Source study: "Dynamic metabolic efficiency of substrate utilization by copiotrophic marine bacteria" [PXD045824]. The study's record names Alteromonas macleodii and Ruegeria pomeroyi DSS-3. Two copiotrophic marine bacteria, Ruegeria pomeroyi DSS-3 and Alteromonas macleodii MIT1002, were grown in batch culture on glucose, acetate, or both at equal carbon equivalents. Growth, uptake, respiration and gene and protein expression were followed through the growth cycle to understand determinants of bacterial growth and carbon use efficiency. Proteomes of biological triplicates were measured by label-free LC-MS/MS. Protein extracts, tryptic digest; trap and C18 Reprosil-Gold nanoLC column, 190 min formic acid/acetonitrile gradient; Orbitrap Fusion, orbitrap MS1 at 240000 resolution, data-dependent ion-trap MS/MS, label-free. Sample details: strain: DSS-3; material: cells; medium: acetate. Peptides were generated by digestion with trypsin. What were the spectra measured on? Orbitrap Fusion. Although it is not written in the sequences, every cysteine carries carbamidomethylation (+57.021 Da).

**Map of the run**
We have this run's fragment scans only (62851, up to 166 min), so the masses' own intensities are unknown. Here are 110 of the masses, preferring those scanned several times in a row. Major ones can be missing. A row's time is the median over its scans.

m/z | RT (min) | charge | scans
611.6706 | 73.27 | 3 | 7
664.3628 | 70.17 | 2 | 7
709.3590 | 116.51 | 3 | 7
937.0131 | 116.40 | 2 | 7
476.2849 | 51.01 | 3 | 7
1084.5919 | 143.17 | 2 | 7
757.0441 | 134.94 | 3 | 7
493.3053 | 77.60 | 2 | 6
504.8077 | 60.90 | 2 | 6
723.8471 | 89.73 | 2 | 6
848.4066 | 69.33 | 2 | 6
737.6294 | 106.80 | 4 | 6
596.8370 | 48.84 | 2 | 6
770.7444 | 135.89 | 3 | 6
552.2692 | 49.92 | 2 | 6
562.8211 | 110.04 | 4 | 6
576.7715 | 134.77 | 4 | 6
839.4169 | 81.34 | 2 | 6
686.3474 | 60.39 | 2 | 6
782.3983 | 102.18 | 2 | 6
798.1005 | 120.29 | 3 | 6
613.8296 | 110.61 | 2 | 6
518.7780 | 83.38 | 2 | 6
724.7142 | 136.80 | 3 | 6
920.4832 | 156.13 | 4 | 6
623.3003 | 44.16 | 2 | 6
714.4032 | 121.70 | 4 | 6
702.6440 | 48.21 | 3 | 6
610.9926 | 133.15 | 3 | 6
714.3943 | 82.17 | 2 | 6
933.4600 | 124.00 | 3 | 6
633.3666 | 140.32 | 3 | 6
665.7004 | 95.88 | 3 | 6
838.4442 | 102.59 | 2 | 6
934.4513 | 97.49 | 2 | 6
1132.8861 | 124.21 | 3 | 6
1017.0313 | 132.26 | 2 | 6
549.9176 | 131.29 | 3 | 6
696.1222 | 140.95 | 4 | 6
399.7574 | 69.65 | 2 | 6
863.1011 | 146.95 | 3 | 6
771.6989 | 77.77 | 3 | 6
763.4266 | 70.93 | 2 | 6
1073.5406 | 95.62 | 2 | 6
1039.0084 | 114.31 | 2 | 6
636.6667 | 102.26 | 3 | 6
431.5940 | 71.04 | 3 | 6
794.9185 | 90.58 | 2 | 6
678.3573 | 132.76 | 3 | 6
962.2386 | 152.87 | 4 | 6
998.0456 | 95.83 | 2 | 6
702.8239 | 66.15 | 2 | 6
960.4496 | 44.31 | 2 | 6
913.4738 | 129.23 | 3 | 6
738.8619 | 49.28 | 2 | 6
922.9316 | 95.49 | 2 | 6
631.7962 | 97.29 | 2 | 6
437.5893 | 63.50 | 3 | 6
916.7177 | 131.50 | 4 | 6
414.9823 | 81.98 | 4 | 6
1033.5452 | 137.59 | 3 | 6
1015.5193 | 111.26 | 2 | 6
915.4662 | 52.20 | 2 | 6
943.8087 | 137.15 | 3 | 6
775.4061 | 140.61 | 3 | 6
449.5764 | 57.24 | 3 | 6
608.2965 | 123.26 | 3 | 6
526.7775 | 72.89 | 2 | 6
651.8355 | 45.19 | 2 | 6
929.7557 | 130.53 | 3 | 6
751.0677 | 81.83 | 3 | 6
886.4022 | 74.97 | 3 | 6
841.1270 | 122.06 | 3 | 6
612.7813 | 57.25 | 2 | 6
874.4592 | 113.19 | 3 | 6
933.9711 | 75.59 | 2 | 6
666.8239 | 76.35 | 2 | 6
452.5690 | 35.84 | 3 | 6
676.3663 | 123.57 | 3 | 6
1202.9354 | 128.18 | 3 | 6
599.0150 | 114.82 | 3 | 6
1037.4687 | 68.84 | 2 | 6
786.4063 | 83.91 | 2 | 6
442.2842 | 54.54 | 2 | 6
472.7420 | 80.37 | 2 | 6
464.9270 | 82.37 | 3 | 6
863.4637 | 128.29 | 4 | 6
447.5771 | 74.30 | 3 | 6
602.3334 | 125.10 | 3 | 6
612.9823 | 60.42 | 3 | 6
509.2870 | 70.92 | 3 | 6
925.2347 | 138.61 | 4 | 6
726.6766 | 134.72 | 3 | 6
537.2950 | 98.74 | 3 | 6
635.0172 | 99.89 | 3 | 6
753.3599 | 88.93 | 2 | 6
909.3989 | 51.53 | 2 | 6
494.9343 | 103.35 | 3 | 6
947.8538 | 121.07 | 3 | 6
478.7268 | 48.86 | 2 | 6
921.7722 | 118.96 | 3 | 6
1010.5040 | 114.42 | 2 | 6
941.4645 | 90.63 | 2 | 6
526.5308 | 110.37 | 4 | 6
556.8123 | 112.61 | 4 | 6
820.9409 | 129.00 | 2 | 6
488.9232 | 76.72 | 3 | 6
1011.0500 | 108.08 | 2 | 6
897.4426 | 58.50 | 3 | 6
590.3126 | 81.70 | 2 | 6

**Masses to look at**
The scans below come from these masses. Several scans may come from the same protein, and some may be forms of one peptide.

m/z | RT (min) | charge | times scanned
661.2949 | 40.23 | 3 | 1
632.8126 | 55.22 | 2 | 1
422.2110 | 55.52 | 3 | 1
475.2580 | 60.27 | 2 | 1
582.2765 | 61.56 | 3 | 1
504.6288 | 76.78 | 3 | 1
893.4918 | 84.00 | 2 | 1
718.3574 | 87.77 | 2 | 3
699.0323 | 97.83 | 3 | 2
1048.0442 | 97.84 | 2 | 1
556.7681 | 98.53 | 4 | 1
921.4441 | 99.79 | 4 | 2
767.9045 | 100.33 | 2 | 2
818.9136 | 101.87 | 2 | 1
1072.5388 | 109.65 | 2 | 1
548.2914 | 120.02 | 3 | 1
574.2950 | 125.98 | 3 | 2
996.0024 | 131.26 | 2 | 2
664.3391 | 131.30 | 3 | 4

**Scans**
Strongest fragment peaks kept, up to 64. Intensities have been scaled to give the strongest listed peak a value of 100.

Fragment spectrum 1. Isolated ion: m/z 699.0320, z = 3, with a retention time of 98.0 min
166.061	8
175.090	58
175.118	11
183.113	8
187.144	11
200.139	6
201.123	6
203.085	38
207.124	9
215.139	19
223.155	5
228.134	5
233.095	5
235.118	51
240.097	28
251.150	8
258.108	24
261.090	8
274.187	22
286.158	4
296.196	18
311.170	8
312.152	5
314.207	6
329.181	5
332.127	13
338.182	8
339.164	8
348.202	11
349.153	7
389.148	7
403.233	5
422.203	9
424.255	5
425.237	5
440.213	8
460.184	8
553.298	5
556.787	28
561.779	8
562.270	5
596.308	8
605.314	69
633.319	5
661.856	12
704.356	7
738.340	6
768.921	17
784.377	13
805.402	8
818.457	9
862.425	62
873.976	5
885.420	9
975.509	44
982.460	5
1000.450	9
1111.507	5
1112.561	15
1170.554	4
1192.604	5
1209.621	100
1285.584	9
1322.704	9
Fragment assignments: y1 (175.118) | y2 (274.187) | y3 (403.233) | y5 (633.319) | y6 (704.356) | y7 (805.402) | y8 (862.425) | y9 (975.509) | y10 (1112.561) | y10++ (556.787) | y11 (1209.621) | y11++ (605.314) | y12 (1322.704) | y12++ (661.856) | y14++ (768.921) | y15++ (818.457) | b2 (203.085) | b3 (332.127) | b4 (460.184) | y11-NH3 (1192.604) | y11-H2O++ (596.308) | y16-NH3++ (873.976) | a2 (175.090) | int VT-H2O (183.113) | int TL-CO (187.144) | int QV-CO (200.139) | int VT (201.123) | int PH-CO (207.124) | int TL (215.139) | int HL-CO (223.155) | int QV (228.134) | int ME-CO (233.095) | int PH (235.118) | int EQ-H2O (240.097) | int HL (251.150) | int EQ (258.108) | int ME (261.090) | int VTL-H2O (296.196) | int QVT-H2O (311.170) | int VTL (314.207) | int QVT (329.181) | int LPH (348.202) | int MEQ (389.148)
Interpretation: AMEQVTLLPHLGTATEEVR (0.99)
Protein: D-isomer specific 2-hydroxyacid dehydrogenase family protein (SPO0913, Q5LUY9)

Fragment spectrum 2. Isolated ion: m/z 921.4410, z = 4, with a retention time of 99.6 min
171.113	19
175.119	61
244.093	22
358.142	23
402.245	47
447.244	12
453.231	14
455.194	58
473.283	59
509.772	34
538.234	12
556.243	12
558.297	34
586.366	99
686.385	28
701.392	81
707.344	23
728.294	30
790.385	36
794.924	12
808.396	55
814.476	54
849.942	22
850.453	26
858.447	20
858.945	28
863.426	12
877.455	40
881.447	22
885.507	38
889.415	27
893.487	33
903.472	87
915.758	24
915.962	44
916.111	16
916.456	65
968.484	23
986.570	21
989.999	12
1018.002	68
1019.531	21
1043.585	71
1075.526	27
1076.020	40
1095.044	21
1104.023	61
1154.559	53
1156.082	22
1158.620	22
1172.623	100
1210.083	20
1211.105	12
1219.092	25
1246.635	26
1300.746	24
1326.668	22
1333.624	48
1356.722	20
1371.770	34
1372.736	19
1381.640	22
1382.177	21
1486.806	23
Fragment assignments: y1 (175.119) | y4 (402.245) | y5 (473.283) | y6 (586.366) | y7 (701.392) | y8 (814.476) | y9 (885.507) | y10 (986.570) | y11 (1043.585) | y12 (1172.623) | y13 (1300.746) | y14 (1371.770) | y14++ (686.385) | y15 (1486.806) | y17++ (858.447) | y18++ (915.962) | y20++ (1018.002) | y21++ (1075.526) | y22++ (1104.023) | y23++ (1154.559) | y24++ (1219.092) | y27++ (1381.640) | b2 (171.113) | b7 (707.344) | b8 (808.396) | b10++ (509.772) | b11++ (558.297) | b12 (1246.635) | y17-NH3++ (849.942) | y22-H2O++ (1095.044) | y24-H2O++ (1210.083) | b8-H2O (790.385) | b9-H2O (903.472) | int EN (244.093) | int PME (358.142) | int PPME (455.194) | int PPMET (556.243) | y17++ iso1 (858.945) | y18++ iso1 (916.456) | y21++ iso1 (1076.020)
Interpretation: LGVENGHTLPPMETGDGFDQTDAKEGTAIDLAGAVR (0.90)
Protein: Glutamine synthetase family protein (SPO0765, Q5LVD7)

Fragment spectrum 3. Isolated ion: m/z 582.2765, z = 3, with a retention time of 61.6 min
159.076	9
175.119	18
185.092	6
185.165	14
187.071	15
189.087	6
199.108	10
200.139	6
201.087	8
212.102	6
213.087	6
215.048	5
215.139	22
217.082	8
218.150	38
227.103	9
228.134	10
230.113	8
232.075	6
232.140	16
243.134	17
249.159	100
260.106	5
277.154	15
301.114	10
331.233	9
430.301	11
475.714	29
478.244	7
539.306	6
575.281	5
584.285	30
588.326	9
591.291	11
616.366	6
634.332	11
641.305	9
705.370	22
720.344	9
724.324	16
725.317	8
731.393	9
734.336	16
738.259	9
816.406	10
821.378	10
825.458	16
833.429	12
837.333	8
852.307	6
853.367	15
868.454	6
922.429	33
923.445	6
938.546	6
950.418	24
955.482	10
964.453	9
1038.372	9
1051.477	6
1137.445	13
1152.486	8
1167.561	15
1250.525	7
Fragment assignments: -
Interpretation: none found
Several fragments fit a peptide of similar m/z: YLGENPDSHDADVIAK [z=3] - y2 (218.150) | b2 (277.154) | y3 (331.233) | y4 (430.301) | y6 (616.366) | y7 (731.393) | y8 (868.454) | y9 (955.482) | y11 (1167.561)

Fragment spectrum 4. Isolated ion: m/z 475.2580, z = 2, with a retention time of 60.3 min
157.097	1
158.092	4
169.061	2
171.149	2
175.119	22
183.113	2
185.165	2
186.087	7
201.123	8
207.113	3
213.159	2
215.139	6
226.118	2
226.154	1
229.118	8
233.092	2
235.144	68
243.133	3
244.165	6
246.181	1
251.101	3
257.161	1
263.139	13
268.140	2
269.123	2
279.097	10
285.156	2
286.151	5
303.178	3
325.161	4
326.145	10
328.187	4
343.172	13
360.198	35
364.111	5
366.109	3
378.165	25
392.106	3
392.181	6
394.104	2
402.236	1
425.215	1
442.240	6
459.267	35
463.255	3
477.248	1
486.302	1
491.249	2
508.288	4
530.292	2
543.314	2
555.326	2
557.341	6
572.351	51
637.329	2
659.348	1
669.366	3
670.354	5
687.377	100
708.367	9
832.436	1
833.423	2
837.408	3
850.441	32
Fragment assignments: y1 (175.119) | y2 (303.178) | y3 (360.198) | y4 (459.267) | y5 (572.351) | y6 (687.377) | y7 (850.441) | b2 (263.139) | b3 (378.165) | b4 (491.249) | y1-NH3 (158.092) | y2-NH3 (286.151) | y3-NH3 (343.172) | y4-NH3 (442.240) | y5-NH3 (555.326) | y6-H2O (669.366) | y6-NH3 (670.354) | y7-H2O (832.436) | a2 (235.144) | a4 (463.255) | int VG (157.097) | int LV-CO (185.165) | int GQ (186.087) | int DL-CO (201.123) | int LV (213.159) | int DL (229.118) | int YD-CO (251.101) | int YD (279.097) | int VGQ (285.156) | int DLV (328.187) | int YDL (392.181)
Interpretation: VYDLVGQR (0.99)
Protein: (S)-2-haloacid dehalogenase (dehII, Q5LKE4)

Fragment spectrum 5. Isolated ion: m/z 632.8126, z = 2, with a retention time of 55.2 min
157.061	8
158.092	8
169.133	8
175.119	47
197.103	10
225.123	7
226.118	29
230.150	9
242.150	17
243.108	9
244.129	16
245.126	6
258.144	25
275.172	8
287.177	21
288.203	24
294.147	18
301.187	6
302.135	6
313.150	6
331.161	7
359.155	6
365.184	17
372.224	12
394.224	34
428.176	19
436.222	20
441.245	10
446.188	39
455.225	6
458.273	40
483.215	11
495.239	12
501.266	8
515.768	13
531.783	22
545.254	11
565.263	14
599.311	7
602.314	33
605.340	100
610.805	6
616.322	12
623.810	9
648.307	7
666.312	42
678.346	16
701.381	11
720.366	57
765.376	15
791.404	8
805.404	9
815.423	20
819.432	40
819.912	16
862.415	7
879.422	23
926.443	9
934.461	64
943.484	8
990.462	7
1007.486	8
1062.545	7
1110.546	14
Fragment assignments: y1 (175.119) | y4 (458.273) | y5 (605.340) | y6 (720.366) | y7 (819.432) | y8 (934.461) | y9++ (531.783) | b3 (331.161) | b4 (446.188) | b5 (545.254) | y1-NH3 (158.092) | y2-NH3 (245.126) | y4-NH3 (441.245) | b3-H2O (313.150) | b4-H2O (428.176) | precursor-H2O++ (623.810) | int DK (244.129) | int DKD (359.155)
Interpretation: SDKDVDFPVSR (0.99)
Protein: D-isomer specific 2-hydroxyacid dehydrogenase family protein (SPO0913, Q5LUY9)

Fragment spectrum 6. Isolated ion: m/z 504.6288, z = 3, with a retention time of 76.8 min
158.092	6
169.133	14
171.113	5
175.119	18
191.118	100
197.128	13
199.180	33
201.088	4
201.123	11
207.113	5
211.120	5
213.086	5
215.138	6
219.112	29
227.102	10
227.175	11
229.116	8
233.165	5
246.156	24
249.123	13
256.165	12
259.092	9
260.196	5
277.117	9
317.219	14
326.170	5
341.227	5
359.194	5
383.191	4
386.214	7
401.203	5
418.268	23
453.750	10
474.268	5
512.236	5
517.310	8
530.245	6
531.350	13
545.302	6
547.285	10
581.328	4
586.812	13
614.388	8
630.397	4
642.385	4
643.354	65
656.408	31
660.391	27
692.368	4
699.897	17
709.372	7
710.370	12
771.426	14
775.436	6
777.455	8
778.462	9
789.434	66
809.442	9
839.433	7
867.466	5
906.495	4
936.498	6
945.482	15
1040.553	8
Fragment assignments: y1 (175.119) | y2 (246.156) | y4 (474.268) | y5 (545.302) | y7++ (359.194) | y9 (945.482) | y11++ (586.812) | y12++ (643.354) | y13++ (699.897) | b2 (227.175) | y1-NH3 (158.092) | b7-NH3 (778.462) | a2 (199.180) | int IAR (341.227)
Interpretation: LLIARPMTAAVEAR (0.99)
Protein: D-isomer specific 2-hydroxyacid dehydrogenase family protein (SPO0913, Q5LUY9)

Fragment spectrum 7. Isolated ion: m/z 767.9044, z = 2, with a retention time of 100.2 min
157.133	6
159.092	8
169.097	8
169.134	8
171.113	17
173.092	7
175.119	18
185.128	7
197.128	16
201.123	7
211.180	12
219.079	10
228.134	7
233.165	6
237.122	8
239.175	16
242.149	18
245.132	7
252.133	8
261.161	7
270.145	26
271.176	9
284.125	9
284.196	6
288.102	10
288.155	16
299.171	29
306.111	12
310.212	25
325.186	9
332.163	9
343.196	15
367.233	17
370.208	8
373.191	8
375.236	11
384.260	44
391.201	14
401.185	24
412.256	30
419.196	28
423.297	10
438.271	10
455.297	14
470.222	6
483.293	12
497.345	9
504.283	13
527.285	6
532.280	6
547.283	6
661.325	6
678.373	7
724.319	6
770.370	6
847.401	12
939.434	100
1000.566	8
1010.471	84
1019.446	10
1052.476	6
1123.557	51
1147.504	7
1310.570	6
Fragment assignments: y1 (175.119) | y8 (939.434) | y8++ (470.222) | y9 (1010.471) | y10 (1123.557) | b2 (171.113) | b3 (242.149) | b4 (299.171) | b5 (412.256) | a4 (271.176) | a5 (384.260) | int APT-H2O (252.133) | int APT (270.145) | int GLI (284.196)
Interpretation: GLAGLIAPTANSYMR (0.99)
Protein: Glutamine synthetase family protein (SPO0765, Q5LVD7)
Likely interfering peptide: VPADELLDHYQGDWNGDLSR [z=3] - b2 (197.128) | y3 (375.236) | y5 (547.283) | y6 (661.325) | y7 (847.401) | y11 (1310.570)

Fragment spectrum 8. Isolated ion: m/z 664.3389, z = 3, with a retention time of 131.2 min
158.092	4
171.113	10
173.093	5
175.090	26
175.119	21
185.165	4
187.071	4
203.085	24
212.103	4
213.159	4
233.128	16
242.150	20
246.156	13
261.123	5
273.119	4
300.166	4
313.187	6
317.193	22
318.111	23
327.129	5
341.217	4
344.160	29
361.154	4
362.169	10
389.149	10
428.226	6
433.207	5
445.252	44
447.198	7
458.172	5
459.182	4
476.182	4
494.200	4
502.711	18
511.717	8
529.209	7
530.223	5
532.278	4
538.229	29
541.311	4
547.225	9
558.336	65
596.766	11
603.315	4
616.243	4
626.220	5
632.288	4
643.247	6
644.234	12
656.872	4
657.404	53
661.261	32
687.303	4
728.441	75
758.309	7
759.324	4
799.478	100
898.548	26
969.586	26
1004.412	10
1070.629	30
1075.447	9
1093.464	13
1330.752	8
Fragment assignments: y1 (175.119) | y2 (246.156) | y3 (317.193) | y4 (445.252) | y5 (558.336) | y6 (657.404) | y7 (728.441) | y8 (799.478) | y9 (898.548) | y10 (969.586) | y11 (1070.629) | y13 (1330.752) | b2 (203.085) | b3 (318.111) | b4 (389.149) | b5 (476.182) | b7 (661.261) | b8 (758.309) | b11 (1093.464) | y1-NH3 (158.092) | y3-NH3 (300.166) | y4-NH3 (428.226) | y5-NH3 (541.311) | y13-H2O++ (656.872) | b5-H2O (458.172) | b6-H2O (529.209) | b7-H2O (643.247) | b7-NH3 (644.234) | b10-H2O (1004.412) | b11-H2O (1075.447) | a2 (175.090) | a4 (361.154) | int AV (171.113) | int TA (173.093) | int VL-CO (185.165) | int AD (187.071) | int NP (212.103) | int VL (213.159) | int PY-CO (233.128) | int LQ (242.150) | int PY (261.123) | int SAN (273.119) | int LQA (313.187) | int VLQ (341.217) | int PYT-H2O (344.160) | int PYT (362.169) | int PYTA (433.207) | int PYTAV (532.278) | int PYTAVA (603.315)
Interpretation: MADASANPYTAVAAVLQAAR (0.99)
Protein: Glutamine synthetase family protein (SPO0765, Q5LVD7)

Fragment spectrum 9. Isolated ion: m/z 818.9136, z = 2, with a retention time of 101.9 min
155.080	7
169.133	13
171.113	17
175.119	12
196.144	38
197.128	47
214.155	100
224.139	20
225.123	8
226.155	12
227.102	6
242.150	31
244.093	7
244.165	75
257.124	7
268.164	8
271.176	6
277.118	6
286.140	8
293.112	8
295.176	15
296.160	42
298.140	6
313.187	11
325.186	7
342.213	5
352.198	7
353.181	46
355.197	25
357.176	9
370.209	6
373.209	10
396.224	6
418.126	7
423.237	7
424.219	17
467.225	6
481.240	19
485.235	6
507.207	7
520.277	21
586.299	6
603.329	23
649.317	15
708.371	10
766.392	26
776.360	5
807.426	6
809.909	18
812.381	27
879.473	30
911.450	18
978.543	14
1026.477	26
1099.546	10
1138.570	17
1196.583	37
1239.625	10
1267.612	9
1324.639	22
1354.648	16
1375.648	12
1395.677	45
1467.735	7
Fragment assignments: y2 (244.165) | y3 (373.209) | y4 (520.277) | y5 (649.317) | y6 (812.381) | y7 (911.450) | y8 (1026.477) | y10 (1196.583) | y11 (1267.612) | y12 (1324.639) | y13 (1395.677) | b2 (242.150) | b3 (313.187) | b4 (370.209) | y2-H2O (226.155) | y3-H2O (355.197) | b2-H2O (224.139) | b2-NH3 (225.123) | b3-H2O (295.176) | b3-NH3 (296.160) | b4-H2O (352.198) | b4-NH3 (353.181) | b5-H2O (423.237) | b5-NH3 (424.219) | b6-NH3 (481.240) | b8-H2O (708.371) | b11-H2O (1099.546) | b13-H2O (1375.648) | a2 (214.155) | a4 (342.213) | precursor-H2O++ (809.909) | int GL (171.113) | int EP (227.102) | int AGAG (257.124) | int EF (277.118) | int GLD (286.140) | int YE (293.112) | int AGLD (357.176) | int DVYE (507.207)
Interpretation: QIAGAGLDVYEFEPK (0.99)
Protein: D-isomer specific 2-hydroxyacid dehydrogenase family protein (SPO0913, Q5LUY9)

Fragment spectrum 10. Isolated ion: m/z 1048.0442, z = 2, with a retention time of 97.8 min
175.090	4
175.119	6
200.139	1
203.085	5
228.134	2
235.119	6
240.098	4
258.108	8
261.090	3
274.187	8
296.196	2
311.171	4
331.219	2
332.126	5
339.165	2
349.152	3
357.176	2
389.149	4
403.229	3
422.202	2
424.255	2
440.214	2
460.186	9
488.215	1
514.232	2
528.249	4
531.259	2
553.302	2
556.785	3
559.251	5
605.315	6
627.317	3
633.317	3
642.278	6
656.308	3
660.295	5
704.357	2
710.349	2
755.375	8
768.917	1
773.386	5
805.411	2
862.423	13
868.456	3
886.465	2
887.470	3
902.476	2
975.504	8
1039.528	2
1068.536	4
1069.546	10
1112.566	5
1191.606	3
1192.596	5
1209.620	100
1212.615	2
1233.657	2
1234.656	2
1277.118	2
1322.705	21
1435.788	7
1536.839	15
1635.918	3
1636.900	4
Same neutral mass as scan 1, at another charge and at about the same time. Shared peaks include scan 1's y8, y9, y10, y10++, y11, y11++, y12 and y14++.
Fragment assignments: y1 (175.119) | y2 (274.187) | y3 (403.229) | y5 (633.317) | y6 (704.357) | y7 (805.411) | y8 (862.423) | y9 (975.504) | y10 (1112.566) | y10++ (556.785) | y11 (1209.620) | y11++ (605.315) | y12 (1322.705) | y13 (1435.788) | y14 (1536.839) | y14++ (768.917) | y15 (1635.918) | b2 (203.085) | b3 (332.126) | b4 (460.186) | b5 (559.251) | b6 (660.295) | b7 (773.386) | b8 (886.465) | b11 (1233.657) | y11-H2O (1191.606) | y11-NH3 (1192.596) | b7-H2O (755.375) | b8-H2O (868.456) | a2 (175.090) | a5 (531.259) | precursor-NH3++ (1039.528) | int QV-CO (200.139) | int QV (228.134) | int PH (235.119) | int EQ-H2O (240.098) | int EQ (258.108) | int ME (261.090) | int EQV-H2O (339.165) | int EQV (357.176) | int MEQ (389.149) | int MEQV (488.215) | b11 iso1 (1234.656)
Interpretation: AMEQVTLLPHLGTATEEVR (0.99)
Protein: D-isomer specific 2-hydroxyacid dehydrogenase family protein (SPO0913, Q5LUY9)

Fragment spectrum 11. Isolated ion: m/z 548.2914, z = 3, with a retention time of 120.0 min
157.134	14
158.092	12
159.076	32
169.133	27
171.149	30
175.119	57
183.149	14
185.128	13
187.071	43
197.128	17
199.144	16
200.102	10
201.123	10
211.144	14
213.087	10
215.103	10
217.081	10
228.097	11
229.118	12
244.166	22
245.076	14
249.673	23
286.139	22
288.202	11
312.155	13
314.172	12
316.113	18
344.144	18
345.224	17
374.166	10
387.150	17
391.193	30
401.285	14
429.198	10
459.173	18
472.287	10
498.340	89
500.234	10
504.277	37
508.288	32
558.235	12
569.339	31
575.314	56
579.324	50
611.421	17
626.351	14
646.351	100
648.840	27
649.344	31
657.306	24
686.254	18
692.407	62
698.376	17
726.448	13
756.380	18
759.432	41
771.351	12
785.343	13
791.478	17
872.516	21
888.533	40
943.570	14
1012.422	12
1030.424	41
Fragment assignments: y1 (175.119) | y3 (391.193) | y4 (504.277) | y5 (575.314) | y6 (646.351) | y7 (759.432) | y8 (872.516) | b2 (187.071) | b3 (286.139) | b5 (500.234) | b8 (771.351) | y1-NH3 (158.092) | y3-NH3 (374.166) | a2 (159.076) | int VVD (314.172) | int DEA (316.113) | int VDE (344.144) | int DEAA (387.150)
Interpretation: GEVVDEAALIAALSER (0.99)
Protein: D-isomer specific 2-hydroxyacid dehydrogenase family protein (SPO0913, Q5LUY9)

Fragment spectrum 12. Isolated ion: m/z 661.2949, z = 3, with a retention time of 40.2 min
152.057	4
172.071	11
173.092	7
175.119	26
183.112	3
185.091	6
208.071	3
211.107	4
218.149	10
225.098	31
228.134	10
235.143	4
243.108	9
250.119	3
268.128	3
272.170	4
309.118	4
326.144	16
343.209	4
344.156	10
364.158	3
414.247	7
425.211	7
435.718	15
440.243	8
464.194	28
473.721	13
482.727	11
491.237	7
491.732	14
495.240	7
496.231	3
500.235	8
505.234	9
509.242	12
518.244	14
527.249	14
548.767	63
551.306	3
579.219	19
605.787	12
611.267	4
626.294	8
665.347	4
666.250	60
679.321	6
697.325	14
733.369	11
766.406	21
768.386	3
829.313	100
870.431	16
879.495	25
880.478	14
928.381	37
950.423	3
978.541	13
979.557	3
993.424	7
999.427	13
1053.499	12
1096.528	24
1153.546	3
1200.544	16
Fragment assignments: y1 (175.119) | y3 (464.194) | y4 (579.219) | y5 (666.250) | y6 (829.313) | y7 (928.381) | y8 (999.427) | b2 (225.098) | b3 (326.144) | b6 (626.294) | b7 (697.325) | b10++ (491.732) | b11 (1053.499) | b11++ (527.249) | b7-H2O (679.321) | b10-H2O++ (482.727) | b11-H2O++ (518.244) | int TA (173.092) | int PS (185.091)
Interpretation: SHTKGDAPSTAVYSDCER as its M+1 isotope (0.99)
Protein: DUF1643 domain-containing protein (SPO3838, Q5LLT3)

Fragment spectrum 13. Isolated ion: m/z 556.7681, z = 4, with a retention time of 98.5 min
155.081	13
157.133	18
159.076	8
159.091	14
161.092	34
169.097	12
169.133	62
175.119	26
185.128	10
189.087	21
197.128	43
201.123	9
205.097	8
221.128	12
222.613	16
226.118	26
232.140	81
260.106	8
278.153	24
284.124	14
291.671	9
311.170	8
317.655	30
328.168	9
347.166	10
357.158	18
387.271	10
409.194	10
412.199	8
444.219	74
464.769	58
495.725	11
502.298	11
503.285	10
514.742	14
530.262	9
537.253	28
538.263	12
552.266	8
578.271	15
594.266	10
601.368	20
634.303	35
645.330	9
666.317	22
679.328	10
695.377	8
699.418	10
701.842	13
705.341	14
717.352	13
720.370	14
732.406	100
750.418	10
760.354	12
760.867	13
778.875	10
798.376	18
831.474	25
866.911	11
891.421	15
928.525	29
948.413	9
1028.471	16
Fragment assignments: y2 (278.153) | y3 (409.194) | y3++ (205.097) | y5 (537.253) | y6 (634.303) | y6++ (317.655) | y7 (705.341) | y14++ (798.376) | y15++ (866.911) | y15+++ (578.271) | y18+++ (679.328) | b2 (189.087) | b13++ (760.354) | a2 (161.092) | precursor-H2O++++ (552.266) | int APG (226.118) | int GAM (260.106) | int DAP (284.124) | int PGAM (357.158)
Interpretation: STFGVHYDRDLLDAPGAMMK (0.90)
Protein: Glutamine synthetase family protein (SPO0765, Q5LVD7)
Likely interfering peptide: LAPVMVDLVR [z=2] - y1 (175.119) | b2 (185.128) | y3 (387.271) | y4 (502.298) | y5 (601.368) | y6 (732.406) | y7 (831.474) | y8 (928.525)

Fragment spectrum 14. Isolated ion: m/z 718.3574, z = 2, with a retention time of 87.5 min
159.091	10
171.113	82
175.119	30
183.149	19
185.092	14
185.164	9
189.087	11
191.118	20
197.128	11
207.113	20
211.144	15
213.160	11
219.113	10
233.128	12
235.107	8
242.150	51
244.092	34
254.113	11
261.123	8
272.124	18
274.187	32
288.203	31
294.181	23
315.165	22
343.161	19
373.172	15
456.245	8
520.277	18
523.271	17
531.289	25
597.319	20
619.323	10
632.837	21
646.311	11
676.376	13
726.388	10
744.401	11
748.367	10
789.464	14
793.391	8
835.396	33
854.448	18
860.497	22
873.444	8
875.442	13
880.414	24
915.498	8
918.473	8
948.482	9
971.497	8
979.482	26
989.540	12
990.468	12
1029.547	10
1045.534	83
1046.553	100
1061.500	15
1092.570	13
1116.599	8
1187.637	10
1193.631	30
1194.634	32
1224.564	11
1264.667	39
Fragment assignments: y1 (175.119) | y2 (288.203) | y5 (619.323) | y6 (748.367) | y7 (835.396) | y8 (948.482) | y9 (1045.534) | y9++ (523.271) | b2 (189.087) | b3-H2O (272.124) | b4-H2O (373.172)
Interpretation: TSTTPLSEAEMLR (0.99)
Protein: D-isomer specific 2-hydroxyacid dehydrogenase family protein (SPO0913, Q5LUY9)
Likely interfering peptide: AVAFGEALRPEFK [z=2] - b2 (171.113) | b3 (242.150) | y2 (294.181) | y4 (520.277) | y5 (676.376) | y6 (789.464) | y7 (860.497) | b9 (915.498) | y8 (989.540) | y10 (1193.631) | y11 (1264.667)

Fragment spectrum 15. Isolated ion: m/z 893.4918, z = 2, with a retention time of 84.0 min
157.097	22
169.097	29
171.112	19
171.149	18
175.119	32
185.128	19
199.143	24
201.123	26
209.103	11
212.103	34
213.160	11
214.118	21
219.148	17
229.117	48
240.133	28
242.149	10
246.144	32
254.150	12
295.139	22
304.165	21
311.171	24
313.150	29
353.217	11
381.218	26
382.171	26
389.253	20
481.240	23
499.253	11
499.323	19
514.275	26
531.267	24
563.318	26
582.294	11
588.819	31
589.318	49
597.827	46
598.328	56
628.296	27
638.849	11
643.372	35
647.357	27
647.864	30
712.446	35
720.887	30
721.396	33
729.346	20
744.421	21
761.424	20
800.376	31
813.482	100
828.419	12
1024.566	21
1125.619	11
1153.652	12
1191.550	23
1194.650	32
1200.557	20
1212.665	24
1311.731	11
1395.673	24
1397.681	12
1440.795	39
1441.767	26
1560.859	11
Fragment assignments: y3 (246.144) | b5 (499.323) | b7 (712.446) | b8 (813.482) | b10 (1024.566) | b11 (1125.619) | b11++ (563.318) | b12 (1212.665) | b13 (1311.731) | b14 (1440.795) | b14++ (720.887) | b12-H2O (1194.650) | b12-H2O++ (597.827) | b12-NH3++ (598.328) | b13-H2O++ (647.357) | b13-NH3++ (647.864) | b15-H2O++ (761.424) | int TPN-H2O (295.139) | int TPN (313.150) | int PNTSV (499.253) | int PNTSVE (628.296)
Interpretation: KLGTVNVTPNTSVEVVGA as its M+1 isotope (0.99)
Protein: Sulfur oxidation B protein (soxB, Q5LUQ6)

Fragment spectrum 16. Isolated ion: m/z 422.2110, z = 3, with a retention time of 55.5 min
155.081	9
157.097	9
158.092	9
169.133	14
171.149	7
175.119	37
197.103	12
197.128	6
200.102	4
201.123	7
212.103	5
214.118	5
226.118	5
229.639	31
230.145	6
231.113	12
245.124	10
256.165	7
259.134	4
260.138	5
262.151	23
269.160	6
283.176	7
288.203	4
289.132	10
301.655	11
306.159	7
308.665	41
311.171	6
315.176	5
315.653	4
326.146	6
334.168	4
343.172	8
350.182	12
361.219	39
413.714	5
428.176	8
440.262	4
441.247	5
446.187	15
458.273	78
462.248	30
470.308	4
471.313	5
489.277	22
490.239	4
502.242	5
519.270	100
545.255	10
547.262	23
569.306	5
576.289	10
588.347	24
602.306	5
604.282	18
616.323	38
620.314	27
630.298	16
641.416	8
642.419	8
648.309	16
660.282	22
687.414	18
Same neutral mass as scan 5, at another charge and at about the same time. Shared peaks include that scan's b4, b5, y1 and y4.
Fragment assignments: y1 (175.119) | y2 (262.151) | y3 (361.219) | y4 (458.273) | y4++ (229.639) | b4 (446.187) | b5 (545.255) | b6 (660.282) | b9++ (502.242) | y1-NH3 (158.092) | y2-NH3 (245.124) | y4-H2O (440.262) | y4-NH3 (441.247) | b4-H2O (428.176)
Interpretation: SDKDVDFPVSR (0.98)
Protein: D-isomer specific 2-hydroxyacid dehydrogenase family protein (SPO0913, Q5LUY9)
Likely interfering peptide: GREFGTPGGVMR [z=3] - y2 (306.159) | b3 (343.172) | y4 (462.248) | b4 (490.239) | y5 (519.270) | b5 (547.262) | y6 (616.323) | b6 (648.309)

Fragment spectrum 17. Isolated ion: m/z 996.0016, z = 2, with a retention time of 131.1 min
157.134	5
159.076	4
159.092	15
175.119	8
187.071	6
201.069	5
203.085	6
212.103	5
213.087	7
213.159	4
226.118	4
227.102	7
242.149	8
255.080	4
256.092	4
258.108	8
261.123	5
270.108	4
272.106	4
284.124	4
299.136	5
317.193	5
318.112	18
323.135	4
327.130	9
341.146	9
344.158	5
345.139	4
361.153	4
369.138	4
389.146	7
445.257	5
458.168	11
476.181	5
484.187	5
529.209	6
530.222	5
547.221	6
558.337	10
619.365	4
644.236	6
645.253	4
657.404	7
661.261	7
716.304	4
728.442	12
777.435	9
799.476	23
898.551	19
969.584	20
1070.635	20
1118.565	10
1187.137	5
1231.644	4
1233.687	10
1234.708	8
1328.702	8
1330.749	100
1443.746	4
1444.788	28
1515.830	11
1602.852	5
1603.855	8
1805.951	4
Same neutral mass as scan 8, in a different charge state and at about the same time. Shared peaks include that scan's y5, y6, y7, y8, y9, y10, y11 and y13.
Fragment assignments: y1 (175.119) | y3 (317.193) | y4 (445.257) | y5 (558.337) | y6 (657.404) | y7 (728.442) | y8 (799.476) | y9 (898.551) | y10 (969.584) | y11 (1070.635) | y12 (1233.687) | y13 (1330.749) | y14 (1444.788) | y15 (1515.830) | y16 (1602.852) | b2 (203.085) | b3 (318.112) | b4 (389.146) | b5 (476.181) | b6 (547.221) | b7 (661.261) | b5-H2O (458.168) | b6-H2O (529.209) | b7-NH3 (644.236) | a4 (361.153) | int AS (159.076) | int NP (212.103) | int VL (213.159) | int LQ (242.149) | int ADA (258.108) | int PY (261.123) | int ASAN (344.158) | int ADAS (345.139) | y16 iso1 (1603.855)
Interpretation: MADASANPYTAVAAVLQAAR (0.99)
Protein: Glutamine synthetase family protein (SPO0765, Q5LVD7)
Likely interfering peptide: DAGCQIAPENSWPDAPGDAIIFGLKELPEDGTPLPHR [z=4] - b2 (187.071) | y5 (619.365) | b7 (716.304) | y7 (777.435) | y10 (1118.565) | y11 (1231.644) | y16 (1805.951)

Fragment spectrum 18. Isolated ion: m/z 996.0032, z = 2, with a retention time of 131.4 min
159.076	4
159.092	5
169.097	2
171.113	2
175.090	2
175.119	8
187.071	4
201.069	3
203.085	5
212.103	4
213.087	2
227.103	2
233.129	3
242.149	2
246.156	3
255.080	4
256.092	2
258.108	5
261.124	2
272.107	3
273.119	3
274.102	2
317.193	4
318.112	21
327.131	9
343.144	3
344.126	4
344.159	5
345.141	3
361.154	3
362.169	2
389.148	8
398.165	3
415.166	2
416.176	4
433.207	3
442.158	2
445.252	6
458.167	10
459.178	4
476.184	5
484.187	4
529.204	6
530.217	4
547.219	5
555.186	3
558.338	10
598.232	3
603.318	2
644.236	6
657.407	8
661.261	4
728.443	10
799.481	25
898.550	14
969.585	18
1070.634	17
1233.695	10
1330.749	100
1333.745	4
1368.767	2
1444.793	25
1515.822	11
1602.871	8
Same neutral mass as scan 8, in a different charge state and at about the same time. Shared peaks include that scan's y5, y6, y7, y8, y9, y10, y11 and y13.
Fragment assignments: y1 (175.119) | y2 (246.156) | y3 (317.193) | y4 (445.252) | y5 (558.338) | y6 (657.407) | y7 (728.443) | y8 (799.481) | y9 (898.550) | y10 (969.585) | y11 (1070.634) | y12 (1233.695) | y13 (1330.749) | y14 (1444.793) | y15 (1515.822) | y16 (1602.871) | b2 (203.085) | b3 (318.112) | b4 (389.148) | b5 (476.184) | b6 (547.219) | b7 (661.261) | b5-H2O (458.167) | b6-H2O (529.204) | b7-NH3 (644.236) | a2 (175.090) | a4 (361.154) | int AS (159.076) | int AV (171.113) | int AD (187.071) | int NP (212.103) | int PY-CO (233.129) | int LQ (242.149) | int DAS-H2O (256.092) | int ADA (258.108) | int PY (261.124) | int SAN (273.119) | int DAS (274.102) | int ASAN (344.159) | int ADAS (345.141) | int PYT (362.169) | int PYTA (433.207) | int PYTAVA (603.318)
Interpretation: MADASANPYTAVAAVLQAAR (0.99)
Protein: Glutamine synthetase family protein (SPO0765, Q5LVD7)

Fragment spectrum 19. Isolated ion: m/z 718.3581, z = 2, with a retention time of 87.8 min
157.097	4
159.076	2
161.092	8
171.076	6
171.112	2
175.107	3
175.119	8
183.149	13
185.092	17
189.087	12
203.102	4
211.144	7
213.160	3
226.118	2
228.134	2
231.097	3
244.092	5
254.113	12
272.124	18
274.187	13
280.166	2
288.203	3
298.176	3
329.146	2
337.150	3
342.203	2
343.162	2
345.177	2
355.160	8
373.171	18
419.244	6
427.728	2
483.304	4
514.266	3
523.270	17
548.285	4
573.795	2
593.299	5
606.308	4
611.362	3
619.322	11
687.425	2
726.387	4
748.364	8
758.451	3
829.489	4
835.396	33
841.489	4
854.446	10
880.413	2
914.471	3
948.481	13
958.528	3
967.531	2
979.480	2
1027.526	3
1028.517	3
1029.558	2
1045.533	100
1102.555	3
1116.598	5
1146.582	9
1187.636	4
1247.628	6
Same precursor as scan 14 and at about the same time. The peaks in common include that scan's y1, y2, y5, y6, y7, y8, y9 and y9++.
Fragment assignments: y1 (175.119) | y2 (288.203) | y3 (419.244) | y4 (548.285) | y5 (619.322) | y6 (748.364) | y7 (835.396) | y8 (948.481) | y9 (1045.533) | y9++ (523.270) | y10 (1146.582) | y10++ (573.795) | y11 (1247.628) | b2 (189.087) | y9-H2O (1027.526) | y9-H2O++ (514.266) | b2-H2O (171.076) | b3-H2O (272.124) | b4-H2O (373.171) | a2 (161.092) | int TT-CO (175.107) | int PL-CO (183.149) | int TT-H2O (185.092) | int TT (203.102) | int PL (211.144) | int PLS-H2O (280.166) | int PLS (298.176)
Interpretation: TSTTPLSEAEMLR (0.99)
Protein: D-isomer specific 2-hydroxyacid dehydrogenase family protein (SPO0913, Q5LUY9)

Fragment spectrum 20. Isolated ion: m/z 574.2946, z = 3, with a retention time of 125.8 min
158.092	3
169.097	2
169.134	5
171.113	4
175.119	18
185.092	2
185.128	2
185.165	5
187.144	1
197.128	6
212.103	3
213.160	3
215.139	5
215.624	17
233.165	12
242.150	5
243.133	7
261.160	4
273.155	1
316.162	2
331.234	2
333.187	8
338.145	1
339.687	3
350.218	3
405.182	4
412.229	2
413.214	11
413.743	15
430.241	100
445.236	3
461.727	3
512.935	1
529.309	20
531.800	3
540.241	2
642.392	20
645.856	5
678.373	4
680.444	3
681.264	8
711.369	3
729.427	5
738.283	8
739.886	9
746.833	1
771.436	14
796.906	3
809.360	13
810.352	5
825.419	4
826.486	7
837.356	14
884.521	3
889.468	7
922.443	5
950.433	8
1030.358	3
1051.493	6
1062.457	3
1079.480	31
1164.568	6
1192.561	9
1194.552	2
Fragment assignments: -
Interpretation: unassigned

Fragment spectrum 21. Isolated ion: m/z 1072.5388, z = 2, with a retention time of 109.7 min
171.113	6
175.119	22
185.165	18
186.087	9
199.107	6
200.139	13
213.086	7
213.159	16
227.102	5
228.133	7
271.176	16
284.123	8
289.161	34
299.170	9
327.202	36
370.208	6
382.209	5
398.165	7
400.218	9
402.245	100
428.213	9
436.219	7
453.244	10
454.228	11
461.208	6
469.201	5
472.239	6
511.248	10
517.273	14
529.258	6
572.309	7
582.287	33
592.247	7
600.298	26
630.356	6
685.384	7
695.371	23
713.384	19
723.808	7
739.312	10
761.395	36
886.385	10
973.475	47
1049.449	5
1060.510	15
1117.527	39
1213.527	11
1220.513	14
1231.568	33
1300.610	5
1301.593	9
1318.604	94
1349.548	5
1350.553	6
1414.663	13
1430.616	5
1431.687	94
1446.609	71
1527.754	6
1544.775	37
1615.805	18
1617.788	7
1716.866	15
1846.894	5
Fragment assignments: y1 (175.119) | y4 (402.245) | y5 (517.273) | y6 (630.356) | y7 (761.395) | y9 (973.475) | y10 (1060.510) | y11 (1117.527) | y12 (1231.568) | y13 (1318.604) | y14 (1431.687) | y15 (1544.775) | y16 (1615.805) | y17 (1716.866) | b3 (186.087) | b4 (299.170) | b5 (428.213) | b6 (529.258) | b7 (600.298) | b8 (713.384) | y14-NH3 (1414.663) | y15-NH3 (1527.754) | b6-H2O (511.248) | b7-H2O (582.287) | b8-H2O (695.371) | a4 (271.176) | a5 (400.218) | a8 (685.384) | int GL (171.113) | int PD (213.086) | int GAV (228.133)
Interpretation: GAGLETAILSNGSPDMLDGAVR (0.99)
Protein: (S)-2-haloacid dehalogenase (dehII, Q5LKE4)
Likely interfering peptide: IVNIGNQASDHTGVYTVPEGNYFFMGDNR [z=3] - b2 (213.159) | y2 (289.161) | b3 (327.202) | y4 (461.208) | y5 (592.247) | y7 (886.385) | y8 (1049.449) | y10 (1220.513) | y11 (1349.548) | y12 (1446.609)

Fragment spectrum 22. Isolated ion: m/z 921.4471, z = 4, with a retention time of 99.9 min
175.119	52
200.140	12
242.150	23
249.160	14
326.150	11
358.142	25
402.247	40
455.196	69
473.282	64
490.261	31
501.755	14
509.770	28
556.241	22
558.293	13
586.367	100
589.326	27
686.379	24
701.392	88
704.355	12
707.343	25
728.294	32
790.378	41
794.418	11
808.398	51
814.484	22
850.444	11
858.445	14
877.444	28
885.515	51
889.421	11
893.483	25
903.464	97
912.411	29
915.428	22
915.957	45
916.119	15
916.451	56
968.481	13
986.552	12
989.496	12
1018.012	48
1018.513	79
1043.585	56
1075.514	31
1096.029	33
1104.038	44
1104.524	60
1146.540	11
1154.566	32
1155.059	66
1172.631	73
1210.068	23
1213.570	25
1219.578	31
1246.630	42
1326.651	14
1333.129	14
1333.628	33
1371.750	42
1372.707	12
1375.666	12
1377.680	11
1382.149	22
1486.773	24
Same precursor as scan 2 and at about the same time. Recurring here: scan 2's y14, y14++, y17++, y18++, y20++, y21++, y22++ and y23++.
Fragment assignments: y1 (175.119) | y4 (402.247) | y5 (473.282) | y6 (586.367) | y7 (701.392) | y8 (814.484) | y9 (885.515) | y10 (986.552) | y11 (1043.585) | y12 (1172.631) | y14 (1371.750) | y14++ (686.379) | y15 (1486.773) | y16++ (794.418) | y17++ (858.445) | y18++ (915.957) | y19++ (989.496) | y20++ (1018.012) | y21++ (1075.514) | y22++ (1104.038) | y23++ (1154.566) | y26++ (1333.129) | b7 (707.343) | b8 (808.398) | b10 (1018.513) | b10++ (509.770) | b11++ (558.293) | b12 (1246.630) | b13 (1375.666) | y24-H2O++ (1210.068) | b8-H2O (790.378) | b9-H2O (903.464) | int AK (200.140) | int LAG (242.150) | int PPM (326.150) | int PME (358.142) | int PPME (455.196) | int PPMET (556.241) | y18++ iso1 (916.451) | y23++ iso1 (1155.059) | y26++ iso1 (1333.628)
Interpretation: LGVENGHTLPPMETGDGFDQTDAKEGTAIDLAGAVR (0.99)
Protein: Glutamine synthetase family protein (SPO0765, Q5LVD7)

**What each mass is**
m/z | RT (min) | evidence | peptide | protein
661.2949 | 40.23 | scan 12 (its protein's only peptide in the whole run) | SHTKGDAPSTAVYSDCER as its M+1 isotope | DUF1643 domain-containing protein (Q5LLT3) (rests on one peptide)
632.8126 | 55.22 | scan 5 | SDKDVDFPVSR | D-isomer specific 2-hydroxyacid dehydrogenase family protein (Q5LUY9)
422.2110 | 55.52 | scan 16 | SDKDVDFPVSR | D-isomer specific 2-hydroxyacid dehydrogenase family protein (Q5LUY9)
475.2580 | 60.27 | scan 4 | VYDLVGQR | dehII
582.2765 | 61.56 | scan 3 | unknown | -
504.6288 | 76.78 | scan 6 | LLIARPMTAAVEAR | D-isomer specific 2-hydroxyacid dehydrogenase family protein (Q5LUY9)
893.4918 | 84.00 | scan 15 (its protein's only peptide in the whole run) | KLGTVNVTPNTSVEVVGA as its M+1 isotope | soxB (rests on one peptide)
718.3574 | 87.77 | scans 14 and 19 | TSTTPLSEAEMLR | D-isomer specific 2-hydroxyacid dehydrogenase family protein (Q5LUY9)
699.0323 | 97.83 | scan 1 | AMEQVTLLPHLGTATEEVR | D-isomer specific 2-hydroxyacid dehydrogenase family protein (Q5LUY9)
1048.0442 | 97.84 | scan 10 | AMEQVTLLPHLGTATEEVR | D-isomer specific 2-hydroxyacid dehydrogenase family protein (Q5LUY9)
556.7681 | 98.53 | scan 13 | STFGVHYDRDLLDAPGAMMK | Glutamine synthetase family protein (Q5LVD7)
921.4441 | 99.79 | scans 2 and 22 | LGVENGHTLPPMETGDGFDQTDAKEGTAIDLAGAVR | Glutamine synthetase family protein (Q5LVD7)
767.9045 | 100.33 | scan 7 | GLAGLIAPTANSYMR | Glutamine synthetase family protein (Q5LVD7)
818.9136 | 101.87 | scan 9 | QIAGAGLDVYEFEPK | D-isomer specific 2-hydroxyacid dehydrogenase family protein (Q5LUY9)
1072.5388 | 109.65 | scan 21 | GAGLETAILSNGSPDMLDGAVR | dehII
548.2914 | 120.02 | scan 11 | GEVVDEAALIAALSER | D-isomer specific 2-hydroxyacid dehydrogenase family protein (Q5LUY9)
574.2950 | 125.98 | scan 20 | unknown | -
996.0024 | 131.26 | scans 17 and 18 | MADASANPYTAVAAVLQAAR | Glutamine synthetase family protein (Q5LVD7)
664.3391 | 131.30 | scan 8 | MADASANPYTAVAAVLQAAR | Glutamine synthetase family protein (Q5LVD7)

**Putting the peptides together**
- Scans 1, 5, 6, 9, 10, 11, 14, 16 and 19: 6 peptides of D-isomer specific 2-hydroxyacid dehydrogenase family protein (SPO0913, Q5LUY9). These scans cover residues 3-16, 27-39, 179-189, 237-267 and 274-292 of its 317 residues.
- Scans 2, 7, 8, 13, 17, 18 and 22: 4 peptides of Glutamine synthetase family protein (SPO0765, Q5LVD7). These scans cover residues 36-55, 275-289 and 327-382 of its 429 residues.
- Scans 4 and 21: 2 peptides of (S)-2-haloacid dehalogenase (dehII, Q5LKE4). These scans cover residues 113-134 and 160-167 of its 228 residues.